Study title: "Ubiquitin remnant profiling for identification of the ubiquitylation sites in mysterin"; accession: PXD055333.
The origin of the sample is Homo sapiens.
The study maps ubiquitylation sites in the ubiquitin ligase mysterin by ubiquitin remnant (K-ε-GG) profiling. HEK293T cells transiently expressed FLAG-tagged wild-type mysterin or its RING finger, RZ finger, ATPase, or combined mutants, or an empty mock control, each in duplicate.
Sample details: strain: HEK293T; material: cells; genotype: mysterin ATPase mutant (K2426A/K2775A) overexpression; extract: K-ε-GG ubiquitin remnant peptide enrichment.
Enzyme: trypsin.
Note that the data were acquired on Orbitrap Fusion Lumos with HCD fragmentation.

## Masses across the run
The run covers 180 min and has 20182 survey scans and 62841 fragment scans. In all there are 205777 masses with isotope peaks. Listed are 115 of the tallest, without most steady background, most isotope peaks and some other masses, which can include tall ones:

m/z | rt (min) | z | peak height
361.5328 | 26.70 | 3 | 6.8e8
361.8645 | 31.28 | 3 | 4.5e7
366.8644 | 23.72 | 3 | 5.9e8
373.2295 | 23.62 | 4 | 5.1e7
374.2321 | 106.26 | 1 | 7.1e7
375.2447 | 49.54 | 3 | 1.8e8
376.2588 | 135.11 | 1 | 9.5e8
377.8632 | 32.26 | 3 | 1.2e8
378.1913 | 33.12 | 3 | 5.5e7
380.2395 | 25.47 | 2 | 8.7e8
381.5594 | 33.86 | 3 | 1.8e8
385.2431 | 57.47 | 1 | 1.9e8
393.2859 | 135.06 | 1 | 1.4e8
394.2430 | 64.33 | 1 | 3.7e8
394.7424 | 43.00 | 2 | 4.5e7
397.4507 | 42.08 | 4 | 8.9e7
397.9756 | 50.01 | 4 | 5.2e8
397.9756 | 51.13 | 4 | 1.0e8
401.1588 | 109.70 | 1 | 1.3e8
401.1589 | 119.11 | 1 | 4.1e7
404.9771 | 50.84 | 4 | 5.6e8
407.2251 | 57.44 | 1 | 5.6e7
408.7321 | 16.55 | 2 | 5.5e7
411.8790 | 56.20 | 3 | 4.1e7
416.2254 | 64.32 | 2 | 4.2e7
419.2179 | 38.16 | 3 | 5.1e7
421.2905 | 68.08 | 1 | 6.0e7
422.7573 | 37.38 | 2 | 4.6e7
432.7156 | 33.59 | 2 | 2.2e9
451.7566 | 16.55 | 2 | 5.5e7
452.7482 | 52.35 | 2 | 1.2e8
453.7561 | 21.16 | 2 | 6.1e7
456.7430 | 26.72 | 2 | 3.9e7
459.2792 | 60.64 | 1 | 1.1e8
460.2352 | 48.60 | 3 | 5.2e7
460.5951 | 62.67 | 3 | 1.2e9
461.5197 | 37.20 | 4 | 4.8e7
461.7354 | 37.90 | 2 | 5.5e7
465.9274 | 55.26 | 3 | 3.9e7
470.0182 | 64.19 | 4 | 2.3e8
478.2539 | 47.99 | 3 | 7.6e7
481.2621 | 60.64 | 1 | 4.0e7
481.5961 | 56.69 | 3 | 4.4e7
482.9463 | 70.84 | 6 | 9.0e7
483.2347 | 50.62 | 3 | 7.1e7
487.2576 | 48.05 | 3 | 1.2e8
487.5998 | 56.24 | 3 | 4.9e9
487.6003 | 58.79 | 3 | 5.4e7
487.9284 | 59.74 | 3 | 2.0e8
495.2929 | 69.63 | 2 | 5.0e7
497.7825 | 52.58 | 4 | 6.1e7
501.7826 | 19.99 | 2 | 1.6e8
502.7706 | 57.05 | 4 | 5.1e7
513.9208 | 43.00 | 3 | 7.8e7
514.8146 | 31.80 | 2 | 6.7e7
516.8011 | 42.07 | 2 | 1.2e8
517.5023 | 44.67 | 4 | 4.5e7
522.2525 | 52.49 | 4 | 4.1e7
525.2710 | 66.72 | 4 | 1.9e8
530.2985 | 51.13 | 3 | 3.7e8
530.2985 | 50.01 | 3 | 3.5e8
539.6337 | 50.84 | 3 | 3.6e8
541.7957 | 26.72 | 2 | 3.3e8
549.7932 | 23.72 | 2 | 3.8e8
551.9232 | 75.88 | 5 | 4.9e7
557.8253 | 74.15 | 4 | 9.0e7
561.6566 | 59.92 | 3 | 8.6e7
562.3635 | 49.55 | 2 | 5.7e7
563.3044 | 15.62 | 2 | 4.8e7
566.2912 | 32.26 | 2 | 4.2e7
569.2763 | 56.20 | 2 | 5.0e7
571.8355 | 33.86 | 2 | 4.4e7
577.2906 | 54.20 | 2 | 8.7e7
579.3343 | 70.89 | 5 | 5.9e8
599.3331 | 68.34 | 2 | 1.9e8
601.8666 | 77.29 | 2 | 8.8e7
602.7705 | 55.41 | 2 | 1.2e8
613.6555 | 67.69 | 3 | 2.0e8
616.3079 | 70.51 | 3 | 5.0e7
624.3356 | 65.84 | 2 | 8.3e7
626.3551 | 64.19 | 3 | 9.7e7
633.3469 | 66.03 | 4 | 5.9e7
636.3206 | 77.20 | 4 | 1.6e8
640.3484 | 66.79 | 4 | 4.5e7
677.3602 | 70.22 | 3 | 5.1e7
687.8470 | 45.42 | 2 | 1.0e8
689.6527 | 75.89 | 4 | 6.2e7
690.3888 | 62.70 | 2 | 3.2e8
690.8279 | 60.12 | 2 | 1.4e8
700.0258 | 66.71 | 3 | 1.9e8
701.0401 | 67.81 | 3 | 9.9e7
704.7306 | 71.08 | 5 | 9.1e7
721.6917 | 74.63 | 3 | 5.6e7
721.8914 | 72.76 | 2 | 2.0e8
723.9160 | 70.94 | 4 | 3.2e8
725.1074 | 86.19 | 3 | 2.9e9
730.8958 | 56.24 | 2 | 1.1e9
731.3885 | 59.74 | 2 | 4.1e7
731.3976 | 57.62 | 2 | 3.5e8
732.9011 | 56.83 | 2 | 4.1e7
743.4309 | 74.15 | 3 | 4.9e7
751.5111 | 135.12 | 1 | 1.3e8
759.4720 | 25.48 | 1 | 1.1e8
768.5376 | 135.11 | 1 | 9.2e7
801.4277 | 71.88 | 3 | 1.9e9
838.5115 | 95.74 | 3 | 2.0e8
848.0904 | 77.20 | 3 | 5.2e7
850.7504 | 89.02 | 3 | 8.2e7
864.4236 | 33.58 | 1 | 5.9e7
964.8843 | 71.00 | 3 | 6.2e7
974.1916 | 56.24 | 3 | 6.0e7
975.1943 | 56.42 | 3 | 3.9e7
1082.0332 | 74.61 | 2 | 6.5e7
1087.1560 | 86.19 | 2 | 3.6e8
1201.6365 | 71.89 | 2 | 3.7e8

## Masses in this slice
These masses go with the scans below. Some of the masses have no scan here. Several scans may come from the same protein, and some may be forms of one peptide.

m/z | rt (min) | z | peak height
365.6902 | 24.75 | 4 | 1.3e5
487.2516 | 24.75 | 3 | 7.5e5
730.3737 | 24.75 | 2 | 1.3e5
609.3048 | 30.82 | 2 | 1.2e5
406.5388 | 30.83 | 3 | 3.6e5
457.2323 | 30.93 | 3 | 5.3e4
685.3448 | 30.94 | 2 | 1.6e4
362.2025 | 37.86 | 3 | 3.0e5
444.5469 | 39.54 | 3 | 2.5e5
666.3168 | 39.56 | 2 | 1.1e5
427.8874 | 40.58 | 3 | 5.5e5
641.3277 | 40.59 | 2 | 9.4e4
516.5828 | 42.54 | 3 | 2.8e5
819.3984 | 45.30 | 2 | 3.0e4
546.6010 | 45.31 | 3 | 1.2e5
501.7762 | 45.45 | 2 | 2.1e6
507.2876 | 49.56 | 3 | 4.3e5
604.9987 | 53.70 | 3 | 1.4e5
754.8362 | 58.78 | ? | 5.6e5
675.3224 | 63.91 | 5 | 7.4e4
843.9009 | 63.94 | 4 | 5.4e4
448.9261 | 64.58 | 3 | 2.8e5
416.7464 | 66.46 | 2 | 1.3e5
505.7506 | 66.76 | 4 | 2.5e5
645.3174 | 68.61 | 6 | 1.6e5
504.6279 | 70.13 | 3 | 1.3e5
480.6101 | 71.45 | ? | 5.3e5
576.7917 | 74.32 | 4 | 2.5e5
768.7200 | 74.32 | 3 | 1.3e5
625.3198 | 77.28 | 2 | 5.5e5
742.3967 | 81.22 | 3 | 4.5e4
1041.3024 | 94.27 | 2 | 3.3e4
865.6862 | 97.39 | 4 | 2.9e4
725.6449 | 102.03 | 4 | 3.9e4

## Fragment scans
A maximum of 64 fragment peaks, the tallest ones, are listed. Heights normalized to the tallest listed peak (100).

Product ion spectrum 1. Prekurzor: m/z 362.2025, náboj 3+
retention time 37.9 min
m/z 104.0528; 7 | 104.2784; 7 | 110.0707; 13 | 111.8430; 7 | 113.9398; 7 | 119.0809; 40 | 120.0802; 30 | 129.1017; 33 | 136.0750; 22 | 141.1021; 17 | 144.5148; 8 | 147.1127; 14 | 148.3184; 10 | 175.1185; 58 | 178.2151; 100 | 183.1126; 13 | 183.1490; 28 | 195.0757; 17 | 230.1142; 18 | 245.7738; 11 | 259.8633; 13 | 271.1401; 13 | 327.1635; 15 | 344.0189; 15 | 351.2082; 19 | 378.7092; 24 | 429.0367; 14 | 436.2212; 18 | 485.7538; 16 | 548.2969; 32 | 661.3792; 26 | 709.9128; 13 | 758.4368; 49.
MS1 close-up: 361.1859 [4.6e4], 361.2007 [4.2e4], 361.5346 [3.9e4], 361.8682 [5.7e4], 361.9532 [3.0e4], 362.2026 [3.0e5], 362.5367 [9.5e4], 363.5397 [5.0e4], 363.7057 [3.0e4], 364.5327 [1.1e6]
Candidate: TQPPLMK[GG]R
Chance of being right: 99%
Protein: Actin-related protein 10 (ACTR10, Q9NZ32)
Explained peaks:
* 175.1185 = y1
* 758.4368 = y5
* 548.2969 = y3
* 661.3792 = y4
* 230.1142 = b2
* 327.1635 = b3
* 104.0528 = Imm-M

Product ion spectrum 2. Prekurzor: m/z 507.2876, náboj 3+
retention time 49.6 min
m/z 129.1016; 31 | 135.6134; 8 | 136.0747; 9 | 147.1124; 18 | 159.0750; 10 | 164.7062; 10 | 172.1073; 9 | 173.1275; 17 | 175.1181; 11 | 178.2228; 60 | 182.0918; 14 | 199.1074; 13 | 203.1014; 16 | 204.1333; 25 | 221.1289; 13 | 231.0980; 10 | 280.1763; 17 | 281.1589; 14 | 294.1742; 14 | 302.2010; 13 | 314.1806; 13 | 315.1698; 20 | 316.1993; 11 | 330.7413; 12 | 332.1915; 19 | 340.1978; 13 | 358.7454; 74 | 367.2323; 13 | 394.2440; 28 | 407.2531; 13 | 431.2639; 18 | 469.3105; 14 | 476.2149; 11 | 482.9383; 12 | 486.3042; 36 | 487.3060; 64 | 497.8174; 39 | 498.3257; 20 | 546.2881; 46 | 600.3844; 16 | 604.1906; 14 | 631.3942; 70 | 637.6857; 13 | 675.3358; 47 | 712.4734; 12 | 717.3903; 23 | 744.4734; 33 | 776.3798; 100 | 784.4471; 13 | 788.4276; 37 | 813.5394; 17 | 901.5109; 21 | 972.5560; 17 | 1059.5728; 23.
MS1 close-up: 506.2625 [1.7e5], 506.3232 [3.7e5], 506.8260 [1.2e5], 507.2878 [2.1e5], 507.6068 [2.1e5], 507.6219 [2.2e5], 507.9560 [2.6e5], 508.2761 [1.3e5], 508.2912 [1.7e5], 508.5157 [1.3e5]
Candidate: KFK[GG]LITEDVQGK
Chance of being right: 50%
Other candidates: K[GG]FKLITEDVQGK (45%)
Too few site-determining ions to place the modification firmly.
Protein: Small ribosomal subunit protein eS1 (RPS3A, P61247)
Explained peaks (first sequence):
* 776.3798 = y7
* 631.3942 = b4
* 675.3358 = y6
* 546.2881 = y5
* 744.4734 = b5
* 129.1016 = y1-18
* 204.1333 = y2
* 315.1698 = y3-17
* 332.1915 = y3
* 147.1124 = y1
* 431.2639 = y4
* 469.3105 = int K[GG]LI
* 314.1806 = y3-18
* 316.1993 = b4^2

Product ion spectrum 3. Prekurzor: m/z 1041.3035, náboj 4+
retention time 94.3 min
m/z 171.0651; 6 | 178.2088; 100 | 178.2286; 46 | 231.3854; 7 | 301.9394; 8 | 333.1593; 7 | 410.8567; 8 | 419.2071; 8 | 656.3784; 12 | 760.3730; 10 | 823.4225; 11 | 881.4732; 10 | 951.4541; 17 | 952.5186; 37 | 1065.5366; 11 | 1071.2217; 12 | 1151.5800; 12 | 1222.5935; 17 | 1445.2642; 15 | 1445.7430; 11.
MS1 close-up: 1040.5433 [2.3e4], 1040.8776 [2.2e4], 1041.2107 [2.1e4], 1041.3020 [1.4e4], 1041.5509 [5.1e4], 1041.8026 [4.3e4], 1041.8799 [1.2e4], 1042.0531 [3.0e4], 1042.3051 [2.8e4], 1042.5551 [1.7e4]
Candidate: VK[GG]ATAAPAGAPPQPQDLEFTKLPN[Deamidated]GLVIASLENYSPVSR
Chance of being right: 30%
Other candidates: VK[GG]ATAAPAGAPPQPQDLEFTKLPNGLVIASLENYSPVSR at M+1 (25%)
The 1 Da shift has two readings: isotope or deamidation.
Protein: Cytochrome b-c1 complex subunit 2, mitochondrial (UQCRC2, P22695), if the peptide is right
Explained peaks (first sequence):
* 952.5186 = b10
* 951.4541 = y8
* 1222.5935 = y11
* 656.3784 = b6
* 1151.5800 = y10
* 881.4732 = b9

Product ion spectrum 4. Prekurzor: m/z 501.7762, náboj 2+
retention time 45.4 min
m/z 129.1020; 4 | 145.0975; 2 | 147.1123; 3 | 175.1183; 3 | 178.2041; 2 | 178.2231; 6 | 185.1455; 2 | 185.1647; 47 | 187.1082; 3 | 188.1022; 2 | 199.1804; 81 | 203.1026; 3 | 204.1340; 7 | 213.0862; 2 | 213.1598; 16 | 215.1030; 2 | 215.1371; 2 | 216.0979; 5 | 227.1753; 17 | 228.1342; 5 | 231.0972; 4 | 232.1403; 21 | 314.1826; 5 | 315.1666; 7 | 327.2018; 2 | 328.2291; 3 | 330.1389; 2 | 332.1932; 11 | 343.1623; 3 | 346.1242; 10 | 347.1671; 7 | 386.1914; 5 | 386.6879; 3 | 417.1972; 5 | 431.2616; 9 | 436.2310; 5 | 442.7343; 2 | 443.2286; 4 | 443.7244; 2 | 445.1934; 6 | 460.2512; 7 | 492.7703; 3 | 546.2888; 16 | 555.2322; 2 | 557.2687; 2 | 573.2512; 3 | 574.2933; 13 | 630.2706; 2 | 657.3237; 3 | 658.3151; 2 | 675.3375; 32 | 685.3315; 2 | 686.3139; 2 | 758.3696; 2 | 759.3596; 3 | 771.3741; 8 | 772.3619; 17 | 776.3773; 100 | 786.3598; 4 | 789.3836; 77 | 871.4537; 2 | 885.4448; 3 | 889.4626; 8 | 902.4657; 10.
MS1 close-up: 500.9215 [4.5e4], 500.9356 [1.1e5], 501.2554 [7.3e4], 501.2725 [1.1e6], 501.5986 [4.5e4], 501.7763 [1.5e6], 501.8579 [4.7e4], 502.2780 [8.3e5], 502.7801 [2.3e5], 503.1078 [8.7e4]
Candidate: LITEDVQGK
Chance of being right: 99%
Protein: Small ribosomal subunit protein eS1 (RPS3A, P61247)
Explained peaks:
* 776.3773 = y7
* 199.1804 = a2
* 675.3375 = y6
* 227.1753 = b2
* 546.2888 = y5
* 332.1932 = y3
* 346.1242 = int TED
* 431.2616 = y4
* 889.4626 = y8
* 315.1666 = y3-17
* 204.1340 = y2
* 445.1934 = int TEDV
* 228.1342 = int VQ
* 314.1826 = y3-18
* 436.2310 = y8-18^2
* 231.0972 = int TE
* 129.1020 = y1-18
* 492.7703 = precursor-18^2
* 203.1026 = int TE-28
* 657.3237 = y6-18
* 759.3596 = y7-17
* 343.1623 = int DVQ
* 147.1123 = y1
* 187.1082 = y2-17
* 758.3696 = y7-18
* 213.0862 = int TE-18
* 215.1371 = int IT
* 871.4537 = y8-18
* 215.1030 = int DV

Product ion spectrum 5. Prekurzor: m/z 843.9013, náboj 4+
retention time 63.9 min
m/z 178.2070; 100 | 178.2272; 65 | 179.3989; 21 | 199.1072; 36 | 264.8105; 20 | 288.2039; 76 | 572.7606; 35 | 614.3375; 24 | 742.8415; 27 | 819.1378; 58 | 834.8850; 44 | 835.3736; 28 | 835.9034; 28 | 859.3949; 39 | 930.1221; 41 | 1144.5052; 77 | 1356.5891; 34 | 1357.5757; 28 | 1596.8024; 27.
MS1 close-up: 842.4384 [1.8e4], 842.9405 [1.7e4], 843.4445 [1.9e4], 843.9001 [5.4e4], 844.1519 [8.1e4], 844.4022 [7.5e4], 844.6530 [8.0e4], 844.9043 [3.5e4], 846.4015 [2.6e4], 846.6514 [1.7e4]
Candidate: TPSSDVLVFDYTK[GG]HPSKPDPSGEC[Carbamidomethyl]NPDLR
Chance of being right: 90%
Protein: Histone-binding protein RBBP4 (RBBP4, Q09028)
Explained peaks:
* 1144.5052 = y10
* 288.2039 = y2
* 834.8850 = y15^2
* 199.1072 = b2
* 572.7606 = y10^2
* 1356.5891 = y12
* 742.8415 = y13^2
* 614.3375 = y5

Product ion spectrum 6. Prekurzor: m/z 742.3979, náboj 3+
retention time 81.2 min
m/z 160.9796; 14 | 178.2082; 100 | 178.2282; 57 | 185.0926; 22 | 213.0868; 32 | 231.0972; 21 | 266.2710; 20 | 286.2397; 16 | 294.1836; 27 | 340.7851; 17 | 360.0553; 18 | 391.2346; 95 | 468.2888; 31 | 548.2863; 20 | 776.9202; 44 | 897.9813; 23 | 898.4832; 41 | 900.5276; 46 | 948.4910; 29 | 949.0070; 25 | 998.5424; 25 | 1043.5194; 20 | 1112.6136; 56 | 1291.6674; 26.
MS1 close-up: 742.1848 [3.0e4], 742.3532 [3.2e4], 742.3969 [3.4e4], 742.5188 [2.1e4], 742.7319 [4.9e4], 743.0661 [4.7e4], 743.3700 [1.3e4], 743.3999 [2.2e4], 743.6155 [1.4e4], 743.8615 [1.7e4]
Candidate: ETVTK[GG]GFVHPDPLWIPFK
Chance of being right: 90%
Protein: Condensin complex subunit 1 (NCAPD2, Q15021)
Explained peaks:
* 391.2346 = y3
* 1112.6136 = y9
* 900.5276 = y7
* 776.9202 = y13^2
* 898.4832 = y14^2 isotope
* 213.0868 = b2-18
* 294.1836 = y2
* 998.5424 = y8-17
* 897.9813 = y14^2
* 231.0972 = b2
* 548.2863 = b9-18^2

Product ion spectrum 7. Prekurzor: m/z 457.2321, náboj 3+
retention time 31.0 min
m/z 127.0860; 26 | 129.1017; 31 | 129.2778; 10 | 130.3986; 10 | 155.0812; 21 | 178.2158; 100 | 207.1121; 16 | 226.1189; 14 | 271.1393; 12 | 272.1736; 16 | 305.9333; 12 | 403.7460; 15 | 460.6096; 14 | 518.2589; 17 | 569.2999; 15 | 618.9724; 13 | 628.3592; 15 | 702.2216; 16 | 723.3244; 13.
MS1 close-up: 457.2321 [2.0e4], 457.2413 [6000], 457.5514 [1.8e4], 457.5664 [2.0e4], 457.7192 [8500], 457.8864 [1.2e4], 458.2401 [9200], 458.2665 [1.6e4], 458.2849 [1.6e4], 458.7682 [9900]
Candidate: GPAASTQEK[GG]NPR
Chance of being right: 90%
Protein: Condensin complex subunit 1 (NCAPD2, Q15021)
Explained peaks:
* 127.0860 = a2
* 155.0812 = b2
* 272.1736 = y2
* 628.3592 = y4
* 226.1189 = b3

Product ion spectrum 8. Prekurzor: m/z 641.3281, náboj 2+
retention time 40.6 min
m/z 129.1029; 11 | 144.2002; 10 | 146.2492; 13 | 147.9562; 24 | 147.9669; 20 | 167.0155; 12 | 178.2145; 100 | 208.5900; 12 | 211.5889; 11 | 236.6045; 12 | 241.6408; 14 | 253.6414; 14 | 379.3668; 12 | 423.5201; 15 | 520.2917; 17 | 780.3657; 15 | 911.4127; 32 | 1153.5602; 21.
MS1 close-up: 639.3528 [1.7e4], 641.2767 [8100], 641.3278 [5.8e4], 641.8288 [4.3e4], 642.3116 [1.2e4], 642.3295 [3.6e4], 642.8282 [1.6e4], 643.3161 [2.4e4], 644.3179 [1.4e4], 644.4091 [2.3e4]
Candidate: KK[GG]MMEIMTR
Chance of being right: 98%
Protein: Small ribosomal subunit protein eS1 (RPS3A, P61247)
Explained peaks:
* 911.4127 = y7
* 1153.5602 = y8
* 520.2917 = y4
* 780.3657 = y6

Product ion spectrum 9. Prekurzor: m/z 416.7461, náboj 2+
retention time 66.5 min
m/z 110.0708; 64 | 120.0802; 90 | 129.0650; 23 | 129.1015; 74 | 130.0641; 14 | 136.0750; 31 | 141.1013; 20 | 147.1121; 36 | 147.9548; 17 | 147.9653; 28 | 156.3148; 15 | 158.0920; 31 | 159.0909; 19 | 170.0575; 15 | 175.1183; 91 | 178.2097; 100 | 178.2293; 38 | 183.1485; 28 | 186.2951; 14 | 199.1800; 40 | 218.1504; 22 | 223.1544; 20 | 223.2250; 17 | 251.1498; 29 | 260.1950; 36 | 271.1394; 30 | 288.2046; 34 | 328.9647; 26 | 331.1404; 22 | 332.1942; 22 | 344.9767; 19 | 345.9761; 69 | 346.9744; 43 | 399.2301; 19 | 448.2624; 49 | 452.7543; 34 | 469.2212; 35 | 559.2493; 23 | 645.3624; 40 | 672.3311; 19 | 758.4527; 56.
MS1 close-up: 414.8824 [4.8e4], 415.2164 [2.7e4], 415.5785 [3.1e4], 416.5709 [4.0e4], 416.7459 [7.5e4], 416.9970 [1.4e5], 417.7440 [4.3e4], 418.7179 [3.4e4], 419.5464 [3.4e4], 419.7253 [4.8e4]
Candidate: unidentified

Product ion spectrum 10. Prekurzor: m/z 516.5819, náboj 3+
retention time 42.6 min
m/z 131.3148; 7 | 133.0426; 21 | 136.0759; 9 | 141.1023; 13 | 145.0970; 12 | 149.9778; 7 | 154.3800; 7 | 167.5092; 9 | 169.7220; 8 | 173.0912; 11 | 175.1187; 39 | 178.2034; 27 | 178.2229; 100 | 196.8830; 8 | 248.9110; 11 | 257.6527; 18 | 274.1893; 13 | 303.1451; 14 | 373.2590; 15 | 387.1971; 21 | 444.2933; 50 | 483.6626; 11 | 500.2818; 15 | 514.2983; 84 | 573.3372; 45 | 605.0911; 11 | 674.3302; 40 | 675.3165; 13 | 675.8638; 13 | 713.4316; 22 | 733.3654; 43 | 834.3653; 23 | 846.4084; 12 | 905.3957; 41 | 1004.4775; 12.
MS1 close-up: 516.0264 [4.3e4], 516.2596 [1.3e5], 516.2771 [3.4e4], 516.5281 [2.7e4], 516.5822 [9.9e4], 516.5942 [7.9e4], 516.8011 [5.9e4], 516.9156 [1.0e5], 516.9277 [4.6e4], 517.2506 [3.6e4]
Candidate: ATEK[GG]VAC[Carbamidomethyl]C[Carbamidomethyl]PLER
Chance of being right: 99%
Protein: Condensin complex subunit 1 (NCAPD2, Q15021)
Explained peaks:
* 514.2983 = y4
* 905.3957 = y7
* 674.3302 = y5
* 175.1187 = y1
* 834.3653 = y6
* 133.0426 = Imm-C(cam)
* 257.6527 = y4^2
* 145.0970 = a2
* 173.0912 = b2

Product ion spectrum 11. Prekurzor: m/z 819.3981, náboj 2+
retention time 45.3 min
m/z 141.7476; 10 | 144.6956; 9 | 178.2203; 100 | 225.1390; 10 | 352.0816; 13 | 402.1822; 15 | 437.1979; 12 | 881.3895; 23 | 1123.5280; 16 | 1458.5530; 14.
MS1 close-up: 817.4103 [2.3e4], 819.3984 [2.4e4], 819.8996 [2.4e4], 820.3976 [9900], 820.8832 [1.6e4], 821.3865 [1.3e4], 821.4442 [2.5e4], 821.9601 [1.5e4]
Candidate: LC[Carbamidomethyl]QLK[GG]GPTC[Carbamidomethyl]QYR
Chance of being right: 90%
Protein: Disintegrin and metalloproteinase domain-containing protein 15 (ADAM15, Q13444)
Explained peaks:
* 881.3895 = y7
* 1123.5280 = y8
* 402.1822 = b3

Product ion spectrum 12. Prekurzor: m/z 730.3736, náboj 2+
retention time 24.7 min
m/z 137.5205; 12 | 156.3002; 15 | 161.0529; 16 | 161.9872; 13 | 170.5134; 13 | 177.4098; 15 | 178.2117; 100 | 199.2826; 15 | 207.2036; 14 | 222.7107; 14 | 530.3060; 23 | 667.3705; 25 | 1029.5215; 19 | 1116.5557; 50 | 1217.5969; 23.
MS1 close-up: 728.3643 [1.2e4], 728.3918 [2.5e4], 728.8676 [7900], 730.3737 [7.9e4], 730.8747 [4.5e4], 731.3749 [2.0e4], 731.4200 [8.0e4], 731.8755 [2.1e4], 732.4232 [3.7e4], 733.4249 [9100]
Candidate: K[GG]TSYAQHQQVR
Chance of being right: 99%
Protein: Small ribosomal subunit protein eS1 (RPS3A, P61247)
Explained peaks:
* 1116.5557 = y9
* 667.3705 = y5
* 1217.5969 = y10
* 530.3060 = y4
* 1029.5215 = y8

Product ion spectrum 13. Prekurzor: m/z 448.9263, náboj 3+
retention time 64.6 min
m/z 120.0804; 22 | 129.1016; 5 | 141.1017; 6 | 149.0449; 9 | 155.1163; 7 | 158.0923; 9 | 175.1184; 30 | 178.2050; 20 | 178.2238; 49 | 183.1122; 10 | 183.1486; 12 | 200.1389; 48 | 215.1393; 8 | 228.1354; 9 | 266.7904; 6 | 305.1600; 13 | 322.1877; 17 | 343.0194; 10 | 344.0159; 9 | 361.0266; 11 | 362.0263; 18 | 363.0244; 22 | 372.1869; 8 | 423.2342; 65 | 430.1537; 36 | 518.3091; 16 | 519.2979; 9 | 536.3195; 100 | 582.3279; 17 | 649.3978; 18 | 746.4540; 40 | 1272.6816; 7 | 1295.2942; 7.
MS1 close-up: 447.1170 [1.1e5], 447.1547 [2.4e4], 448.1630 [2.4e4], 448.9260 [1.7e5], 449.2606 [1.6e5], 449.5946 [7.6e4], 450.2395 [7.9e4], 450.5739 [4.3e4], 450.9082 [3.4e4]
Candidate: NLK[GG]EPLLTFR
Chance of being right: 99%
Protein: Rac GTPase-activating protein 1 (RACGAP1, Q9H0H5)
Explained peaks:
* 536.3195 = y4
* 423.2342 = y3
* 200.1389 = a2
* 746.4540 = y6
* 175.1184 = y1
* 120.0804 = Imm-F
* 649.3978 = y5
* 322.1877 = y2
* 518.3091 = y4-18
* 305.1600 = y2-17
* 228.1354 = b2
* 158.0923 = y1-17
* 519.2979 = y4-17
* 372.1869 = int K[GG]E
* 215.1393 = int LT

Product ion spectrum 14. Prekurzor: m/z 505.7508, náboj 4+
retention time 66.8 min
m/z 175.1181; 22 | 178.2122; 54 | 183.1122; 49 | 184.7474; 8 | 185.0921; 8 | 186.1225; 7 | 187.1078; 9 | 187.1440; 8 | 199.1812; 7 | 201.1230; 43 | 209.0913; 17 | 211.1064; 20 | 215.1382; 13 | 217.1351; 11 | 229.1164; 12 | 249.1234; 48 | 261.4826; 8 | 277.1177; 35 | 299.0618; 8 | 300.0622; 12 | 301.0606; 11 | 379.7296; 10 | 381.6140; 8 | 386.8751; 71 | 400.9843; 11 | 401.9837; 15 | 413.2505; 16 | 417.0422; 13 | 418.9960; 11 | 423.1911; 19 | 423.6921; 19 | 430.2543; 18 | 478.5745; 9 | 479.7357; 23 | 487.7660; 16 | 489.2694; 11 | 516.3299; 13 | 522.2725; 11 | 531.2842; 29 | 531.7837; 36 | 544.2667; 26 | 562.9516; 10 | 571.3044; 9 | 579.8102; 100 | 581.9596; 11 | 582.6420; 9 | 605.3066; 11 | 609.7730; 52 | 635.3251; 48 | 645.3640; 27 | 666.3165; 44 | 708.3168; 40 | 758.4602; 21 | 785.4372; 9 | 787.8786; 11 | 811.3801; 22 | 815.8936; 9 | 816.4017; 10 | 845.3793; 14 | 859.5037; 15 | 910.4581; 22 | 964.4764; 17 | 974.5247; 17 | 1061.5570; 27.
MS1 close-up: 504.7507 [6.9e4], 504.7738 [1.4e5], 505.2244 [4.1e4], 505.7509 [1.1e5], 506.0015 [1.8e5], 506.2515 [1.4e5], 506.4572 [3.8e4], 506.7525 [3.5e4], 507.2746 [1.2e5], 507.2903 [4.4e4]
Candidate: FELGK[GG]LMELHGEGSSSGK
Chance of being right: 90%
Protein: Small ribosomal subunit protein eS1 (RPS3A, P61247)
Explained peaks:
* 609.7730 = y12^2
* 249.1234 = a2
* 666.3165 = y13^2
* 708.3168 = y8
* 277.1177 = b2
* 544.2667 = y15^3
* 479.7357 = y10^2
* 423.6921 = y9^2 isotope
* 423.1911 = y9^2
* 413.2505 = int LGK[GG]
* 845.3793 = y9
* 581.9596 = y16^3
* 816.4017 = y15^2 isotope
* 187.1078 = y2-17
* 815.8936 = y15^2
* 186.1225 = y2-18

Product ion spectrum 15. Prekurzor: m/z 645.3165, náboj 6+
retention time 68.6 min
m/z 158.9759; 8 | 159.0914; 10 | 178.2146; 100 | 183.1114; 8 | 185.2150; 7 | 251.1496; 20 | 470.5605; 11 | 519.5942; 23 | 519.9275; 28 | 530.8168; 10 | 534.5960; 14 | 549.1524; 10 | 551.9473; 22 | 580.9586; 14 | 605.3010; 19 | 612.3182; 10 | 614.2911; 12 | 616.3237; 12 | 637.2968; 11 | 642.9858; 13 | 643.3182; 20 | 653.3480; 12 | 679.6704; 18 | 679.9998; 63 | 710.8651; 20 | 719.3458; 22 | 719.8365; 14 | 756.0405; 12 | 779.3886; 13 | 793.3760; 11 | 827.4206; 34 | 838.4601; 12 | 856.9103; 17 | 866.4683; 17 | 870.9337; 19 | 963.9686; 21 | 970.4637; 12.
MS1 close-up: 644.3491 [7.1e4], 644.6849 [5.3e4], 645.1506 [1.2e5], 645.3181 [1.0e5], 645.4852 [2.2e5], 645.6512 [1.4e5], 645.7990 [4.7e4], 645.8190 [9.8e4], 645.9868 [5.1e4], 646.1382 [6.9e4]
Candidate: LHSFESHK[GG]DEIFQVQWSPHNETILASSGTDRR at M+1
Chance of being right: 90%
Protein: Histone-binding protein RBBP4 (RBBP4, Q09028)
Explained peaks:
* 827.4206 = y15^2
* 519.9275 = y14^3 isotope
* 519.5942 = y14^3
* 719.3458 = b11^2
* 551.9473 = y15^3
* 963.9686 = y17^2
* 251.1496 = b2
* 643.3182 = y17^3 isotope
* 870.9337 = y16^2
* 856.9103 = b13^2
* 580.9586 = y16^3
* 642.9858 = y17^3
* 970.4637 = b15^2
* 653.3480 = y12^2
* 614.2911 = b5
* 159.0914 = Imm-W

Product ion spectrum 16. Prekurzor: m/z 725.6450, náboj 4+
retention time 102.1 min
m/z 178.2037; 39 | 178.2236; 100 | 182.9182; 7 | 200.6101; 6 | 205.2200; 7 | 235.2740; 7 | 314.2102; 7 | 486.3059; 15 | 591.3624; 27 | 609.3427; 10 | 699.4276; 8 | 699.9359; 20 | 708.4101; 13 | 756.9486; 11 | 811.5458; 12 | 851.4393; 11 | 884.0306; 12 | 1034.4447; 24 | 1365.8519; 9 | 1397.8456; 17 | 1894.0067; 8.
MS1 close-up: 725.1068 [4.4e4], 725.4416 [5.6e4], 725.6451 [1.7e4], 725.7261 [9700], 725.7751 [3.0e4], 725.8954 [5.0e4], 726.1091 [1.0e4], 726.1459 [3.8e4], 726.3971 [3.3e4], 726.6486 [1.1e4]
Candidate: GK[GG]EIDFDDVAAINPELLQLLPLHPK
Chance of being right: 60%
Protein: Kinesin-like protein KIF2C (KIF2C, Q99661), if the peptide is right
Explained peaks:
* 591.3624 = y5
* 1034.4447 = b8
* 1397.8456 = y12
* 884.0306 = y16^2
* 699.4276 = y12^2

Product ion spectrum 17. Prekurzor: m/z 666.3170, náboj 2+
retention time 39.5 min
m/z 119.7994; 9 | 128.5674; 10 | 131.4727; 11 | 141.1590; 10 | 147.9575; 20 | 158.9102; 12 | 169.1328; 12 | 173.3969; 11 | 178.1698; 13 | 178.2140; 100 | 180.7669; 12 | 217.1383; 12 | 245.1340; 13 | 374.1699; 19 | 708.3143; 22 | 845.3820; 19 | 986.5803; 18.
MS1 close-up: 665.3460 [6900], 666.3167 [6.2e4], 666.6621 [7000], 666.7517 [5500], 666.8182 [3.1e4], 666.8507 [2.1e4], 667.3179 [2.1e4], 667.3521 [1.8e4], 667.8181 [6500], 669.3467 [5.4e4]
Candidate: LMELHGEGSSSGK
Chance of being right: 90%
Protein: Small ribosomal subunit protein eS1 (RPS3A, P61247)
Explained peaks:
* 708.3143 = y8
* 374.1699 = b3
* 845.3820 = y9
* 245.1340 = b2
* 217.1383 = a2

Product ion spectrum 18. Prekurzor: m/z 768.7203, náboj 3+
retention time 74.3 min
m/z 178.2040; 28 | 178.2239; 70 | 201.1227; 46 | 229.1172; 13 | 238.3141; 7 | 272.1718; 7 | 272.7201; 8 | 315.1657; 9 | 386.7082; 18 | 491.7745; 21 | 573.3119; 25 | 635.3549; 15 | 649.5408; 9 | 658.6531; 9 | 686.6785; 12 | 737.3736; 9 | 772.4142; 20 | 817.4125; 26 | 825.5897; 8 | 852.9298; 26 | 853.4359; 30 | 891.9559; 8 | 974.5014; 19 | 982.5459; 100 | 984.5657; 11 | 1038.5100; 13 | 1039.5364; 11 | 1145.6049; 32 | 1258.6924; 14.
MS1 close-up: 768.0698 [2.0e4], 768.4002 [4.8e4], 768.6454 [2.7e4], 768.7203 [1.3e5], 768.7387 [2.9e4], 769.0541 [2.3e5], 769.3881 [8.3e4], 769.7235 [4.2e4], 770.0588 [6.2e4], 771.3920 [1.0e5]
Candidate: DIEK[GG]AC[Carbamidomethyl]QSIYPLHDVFVR
Chance of being right: 90%
Protein: Small ribosomal subunit protein eS1 (RPS3A, P61247)
Explained peaks:
* 982.5459 = y8
* 201.1227 = a2
* 1145.6049 = y9
* 853.4359 = y14^2 isotope
* 817.4125 = y13^2
* 852.9298 = y14^2
* 573.3119 = y9^2
* 491.7745 = y8^2
* 772.4142 = y6
* 386.7082 = y6^2
* 635.3549 = y5
* 1258.6924 = y10
* 1038.5100 = y16^2
* 229.1172 = b2

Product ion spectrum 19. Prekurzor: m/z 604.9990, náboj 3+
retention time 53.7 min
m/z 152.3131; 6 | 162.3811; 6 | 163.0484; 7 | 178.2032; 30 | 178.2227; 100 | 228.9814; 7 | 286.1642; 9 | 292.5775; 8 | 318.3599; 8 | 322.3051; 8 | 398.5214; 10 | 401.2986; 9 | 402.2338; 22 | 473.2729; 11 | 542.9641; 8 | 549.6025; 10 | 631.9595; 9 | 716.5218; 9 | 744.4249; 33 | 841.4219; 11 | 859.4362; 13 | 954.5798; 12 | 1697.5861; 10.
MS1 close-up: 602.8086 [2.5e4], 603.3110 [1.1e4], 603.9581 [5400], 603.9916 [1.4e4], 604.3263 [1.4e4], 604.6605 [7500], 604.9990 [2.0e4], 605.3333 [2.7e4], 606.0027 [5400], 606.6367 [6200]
Candidate: K[GG]TVQSNSPISALAPTGK
Chance of being right: 90%
Protein: Vesicle-associated membrane protein-associated protein B/C (VAPB, O95292)
Explained peaks:
* 744.4249 = y8
* 402.2338 = y4
* 859.4362 = b7
* 954.5798 = y10
* 841.4219 = b7-18
* 473.2729 = y5
* 286.1642 = b4^2

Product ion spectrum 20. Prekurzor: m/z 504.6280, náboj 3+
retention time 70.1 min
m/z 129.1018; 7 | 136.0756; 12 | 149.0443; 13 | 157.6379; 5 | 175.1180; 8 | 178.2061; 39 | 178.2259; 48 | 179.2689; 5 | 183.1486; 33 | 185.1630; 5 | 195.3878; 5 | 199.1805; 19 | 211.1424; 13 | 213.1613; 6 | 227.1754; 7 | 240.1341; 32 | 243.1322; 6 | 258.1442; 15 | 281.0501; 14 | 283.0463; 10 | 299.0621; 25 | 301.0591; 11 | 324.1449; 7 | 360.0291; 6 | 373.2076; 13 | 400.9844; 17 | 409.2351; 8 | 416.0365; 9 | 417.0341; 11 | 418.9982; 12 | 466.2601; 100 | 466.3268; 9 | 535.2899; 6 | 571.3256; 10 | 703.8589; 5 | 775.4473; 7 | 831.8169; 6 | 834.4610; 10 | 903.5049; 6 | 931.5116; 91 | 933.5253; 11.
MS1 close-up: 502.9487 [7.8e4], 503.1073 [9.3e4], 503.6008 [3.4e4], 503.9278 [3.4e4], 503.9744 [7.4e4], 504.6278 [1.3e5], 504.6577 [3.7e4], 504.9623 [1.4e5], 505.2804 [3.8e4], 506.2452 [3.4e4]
Candidate: GSLLPIPGK[GG]NFVR
Chance of being right: 99%
Protein: Protein YIPF1 (YIPF1, Q9Y548)
Explained peaks:
* 466.2601 = y7^2
* 931.5116 = y7
* 240.1341 = b3-18
* 258.1442 = b3
* 834.4610 = y6
* 571.3256 = y9^2
* 175.1180 = y1
* 535.2899 = y4

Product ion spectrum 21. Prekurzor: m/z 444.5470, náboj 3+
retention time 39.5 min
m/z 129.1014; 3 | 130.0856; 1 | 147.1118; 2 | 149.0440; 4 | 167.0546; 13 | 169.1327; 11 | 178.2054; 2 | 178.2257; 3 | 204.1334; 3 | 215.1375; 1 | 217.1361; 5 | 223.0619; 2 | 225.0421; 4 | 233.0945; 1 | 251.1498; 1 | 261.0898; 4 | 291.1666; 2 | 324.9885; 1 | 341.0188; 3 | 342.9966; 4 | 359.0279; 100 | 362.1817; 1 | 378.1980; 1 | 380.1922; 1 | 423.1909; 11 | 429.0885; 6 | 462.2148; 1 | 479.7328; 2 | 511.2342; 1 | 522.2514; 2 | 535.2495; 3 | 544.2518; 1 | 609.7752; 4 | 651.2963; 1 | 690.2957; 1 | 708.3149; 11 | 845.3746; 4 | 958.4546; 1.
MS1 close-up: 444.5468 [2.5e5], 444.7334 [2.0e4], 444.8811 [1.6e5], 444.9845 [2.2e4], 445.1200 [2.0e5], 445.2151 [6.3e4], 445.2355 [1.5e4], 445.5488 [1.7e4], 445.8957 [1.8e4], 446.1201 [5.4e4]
Relative to scan 14, the neutral mass is about 688.35 Da lighter. The peaks in common include scan 14's y8, y9, y9^2, y10^2 and y12^2.
Candidate: LMELHGEGSSSGK
Chance of being right: 99%
Protein: Small ribosomal subunit protein eS1 (RPS3A, P61247)
Explained peaks:
* 708.3149 = y8
* 423.1909 = y9^2
* 217.1361 = a2
* 845.3746 = y9
* 609.7752 = y12^2
* 204.1334 = y2
* 535.2495 = y11-18^2
* 129.1014 = y1-18
* 479.7328 = y10^2
* 147.1118 = y1
* 522.2514 = y6
* 291.1666 = y3
* 380.1922 = int ELH
* 958.4546 = y10
* 544.2518 = y11^2
* 130.0856 = y1-17
* 362.1817 = int ELH-18
* 511.2342 = int MELH
* 651.2963 = y7
* 378.1980 = y4

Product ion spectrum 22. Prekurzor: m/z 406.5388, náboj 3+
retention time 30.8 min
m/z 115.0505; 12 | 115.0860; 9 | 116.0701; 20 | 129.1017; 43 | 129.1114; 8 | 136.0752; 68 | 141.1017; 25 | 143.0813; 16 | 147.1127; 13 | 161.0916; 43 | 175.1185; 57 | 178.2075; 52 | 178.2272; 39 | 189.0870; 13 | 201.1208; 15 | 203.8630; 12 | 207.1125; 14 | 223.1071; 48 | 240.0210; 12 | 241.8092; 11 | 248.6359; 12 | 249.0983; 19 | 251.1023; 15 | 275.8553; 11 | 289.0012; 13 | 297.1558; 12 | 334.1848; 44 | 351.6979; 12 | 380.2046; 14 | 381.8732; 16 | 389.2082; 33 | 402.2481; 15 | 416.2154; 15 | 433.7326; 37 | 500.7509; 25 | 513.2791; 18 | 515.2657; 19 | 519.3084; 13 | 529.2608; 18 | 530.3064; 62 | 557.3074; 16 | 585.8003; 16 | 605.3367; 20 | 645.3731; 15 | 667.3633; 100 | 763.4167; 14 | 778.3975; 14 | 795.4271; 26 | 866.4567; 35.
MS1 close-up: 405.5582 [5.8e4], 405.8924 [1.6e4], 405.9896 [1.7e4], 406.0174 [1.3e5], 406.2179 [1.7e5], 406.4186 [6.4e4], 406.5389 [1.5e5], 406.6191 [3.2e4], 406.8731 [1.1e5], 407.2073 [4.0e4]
Candidate: TSYAQHQQVR
Chance of being right: 99%
Protein: Small ribosomal subunit protein eS1 (RPS3A, P61247)
Explained peaks:
* 667.3633 = y5
* 136.0752 = Imm-Y
* 530.3064 = y4
* 175.1185 = y1
* 223.1071 = int SY-28
* 334.1848 = y5^2
* 161.0916 = a2
* 433.7326 = y7^2
* 866.4567 = y7
* 795.4271 = y6
* 515.2657 = y8^2
* 513.2791 = y4-17
* 251.1023 = int SY
* 402.2481 = y3
* 778.3975 = y6-17
* 189.0870 = b2

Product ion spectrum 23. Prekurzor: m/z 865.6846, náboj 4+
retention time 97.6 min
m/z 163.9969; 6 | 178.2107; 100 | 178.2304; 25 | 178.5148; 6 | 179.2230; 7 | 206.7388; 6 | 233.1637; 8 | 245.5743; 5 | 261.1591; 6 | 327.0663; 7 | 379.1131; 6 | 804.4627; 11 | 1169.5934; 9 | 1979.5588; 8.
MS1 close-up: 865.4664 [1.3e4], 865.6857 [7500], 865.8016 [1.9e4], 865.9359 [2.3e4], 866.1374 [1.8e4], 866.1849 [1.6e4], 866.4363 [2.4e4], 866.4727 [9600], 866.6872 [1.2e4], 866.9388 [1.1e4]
Candidate: LFQLMVEHTPDEESIDWTK[GG]IEPSVNFLK
Chance of being right: 60%
Protein: Vesicular integral-membrane protein VIP36 (LMAN2, Q12907), if the peptide is right
Explained peaks:
* 804.4627 = y7
* 233.1637 = a2
* 261.1591 = b2

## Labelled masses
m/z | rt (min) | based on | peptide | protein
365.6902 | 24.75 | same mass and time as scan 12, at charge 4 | K[GG]TSYAQHQQVR | RPS3A
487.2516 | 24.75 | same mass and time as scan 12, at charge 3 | K[GG]TSYAQHQQVR | RPS3A
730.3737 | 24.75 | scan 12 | K[GG]TSYAQHQQVR | RPS3A
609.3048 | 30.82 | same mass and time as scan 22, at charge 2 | TSYAQHQQVR | RPS3A
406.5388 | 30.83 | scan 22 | TSYAQHQQVR | RPS3A
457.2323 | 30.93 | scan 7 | GPAASTQEK[GG]NPR | NCAPD2
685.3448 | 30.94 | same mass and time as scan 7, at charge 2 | GPAASTQEK[GG]NPR | NCAPD2
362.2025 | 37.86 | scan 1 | TQPPLMK[GG]R | ACTR10
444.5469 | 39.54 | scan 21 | LMELHGEGSSSGK | RPS3A
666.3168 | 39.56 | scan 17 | LMELHGEGSSSGK | RPS3A
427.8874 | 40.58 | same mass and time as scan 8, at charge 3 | KK[GG]MMEIMTR | RPS3A
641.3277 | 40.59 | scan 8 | KK[GG]MMEIMTR | RPS3A
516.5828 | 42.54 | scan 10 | ATEK[GG]VAC[Carbamidomethyl]C[Carbamidomethyl]PLER | NCAPD2
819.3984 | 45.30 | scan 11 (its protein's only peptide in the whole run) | LC[Carbamidomethyl]QLK[GG]GPTC[Carbamidomethyl]QYR | ADAM15 (rests on one peptide)
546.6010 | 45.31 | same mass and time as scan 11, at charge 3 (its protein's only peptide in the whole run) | LC[Carbamidomethyl]QLK[GG]GPTC[Carbamidomethyl]QYR | ADAM15 (rests on one peptide)
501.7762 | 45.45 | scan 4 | LITEDVQGK | RPS3A
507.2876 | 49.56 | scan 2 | KFK[GG]LITEDVQGK (site uncertain) | RPS3A
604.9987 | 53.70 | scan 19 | K[GG]TVQSNSPISALAPTGK | VAPB
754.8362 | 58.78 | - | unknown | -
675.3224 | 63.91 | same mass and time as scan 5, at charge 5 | TPSSDVLVFDYTK[GG]HPSKPDPSGEC[Carbamidomethyl]NPDLR | RBBP4
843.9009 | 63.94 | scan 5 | TPSSDVLVFDYTK[GG]HPSKPDPSGEC[Carbamidomethyl]NPDLR | RBBP4
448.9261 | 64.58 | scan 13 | NLK[GG]EPLLTFR | RACGAP1
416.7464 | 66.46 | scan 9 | unknown | -
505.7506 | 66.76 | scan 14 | FELGK[GG]LMELHGEGSSSGK | RPS3A
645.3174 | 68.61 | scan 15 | LHSFESHK[GG]DEIFQVQWSPHNETILASSGTDRR at M+1 | RBBP4
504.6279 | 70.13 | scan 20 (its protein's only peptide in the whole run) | GSLLPIPGK[GG]NFVR | YIPF1 (rests on one peptide)
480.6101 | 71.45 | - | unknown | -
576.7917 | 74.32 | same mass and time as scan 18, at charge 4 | DIEK[GG]AC[Carbamidomethyl]QSIYPLHDVFVR | RPS3A
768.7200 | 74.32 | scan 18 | DIEK[GG]AC[Carbamidomethyl]QSIYPLHDVFVR | RPS3A
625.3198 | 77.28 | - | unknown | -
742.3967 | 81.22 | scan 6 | ETVTK[GG]GFVHPDPLWIPFK | NCAPD2
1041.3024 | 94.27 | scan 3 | VK[GG]ATAAPAGAPPQPQDLEFTKLPN[Deamidated]GLVIASLENYSPVSR (only a guess) | UQCRC2, if the peptide is right
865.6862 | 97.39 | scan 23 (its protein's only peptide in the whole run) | LFQLMVEHTPDEESIDWTK[GG]IEPSVNFLK (uncertain) | LMAN2, if the peptide is right (rests on one peptide)
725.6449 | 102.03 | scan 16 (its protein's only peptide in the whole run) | GK[GG]EIDFDDVAAINPELLQLLPLHPK (uncertain) | KIF2C, if the peptide is right (rests on one peptide)

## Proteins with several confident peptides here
- Scans 2, 4, 8, 12, 14, 17, 18, 21 and 22: 8 peptides of Small ribosomal subunit protein eS1 (RPS3A, P61247). These scans cover residues 83-94, 152-162, 166-174, 196-213 and 223-240 of its 264 residues.
- Scans 5 and 15: 2 peptides of Histone-binding protein RBBP4 (RBBP4, Q09028). These scans cover residues 144-172 and 310-341 of its 425 residues.
- Scans 6, 7 and 10: 3 peptides of Condensin complex subunit 1 (NCAPD2, Q15021). These scans cover residues 572-583, 760-771 and 851-868 of its 1401 residues.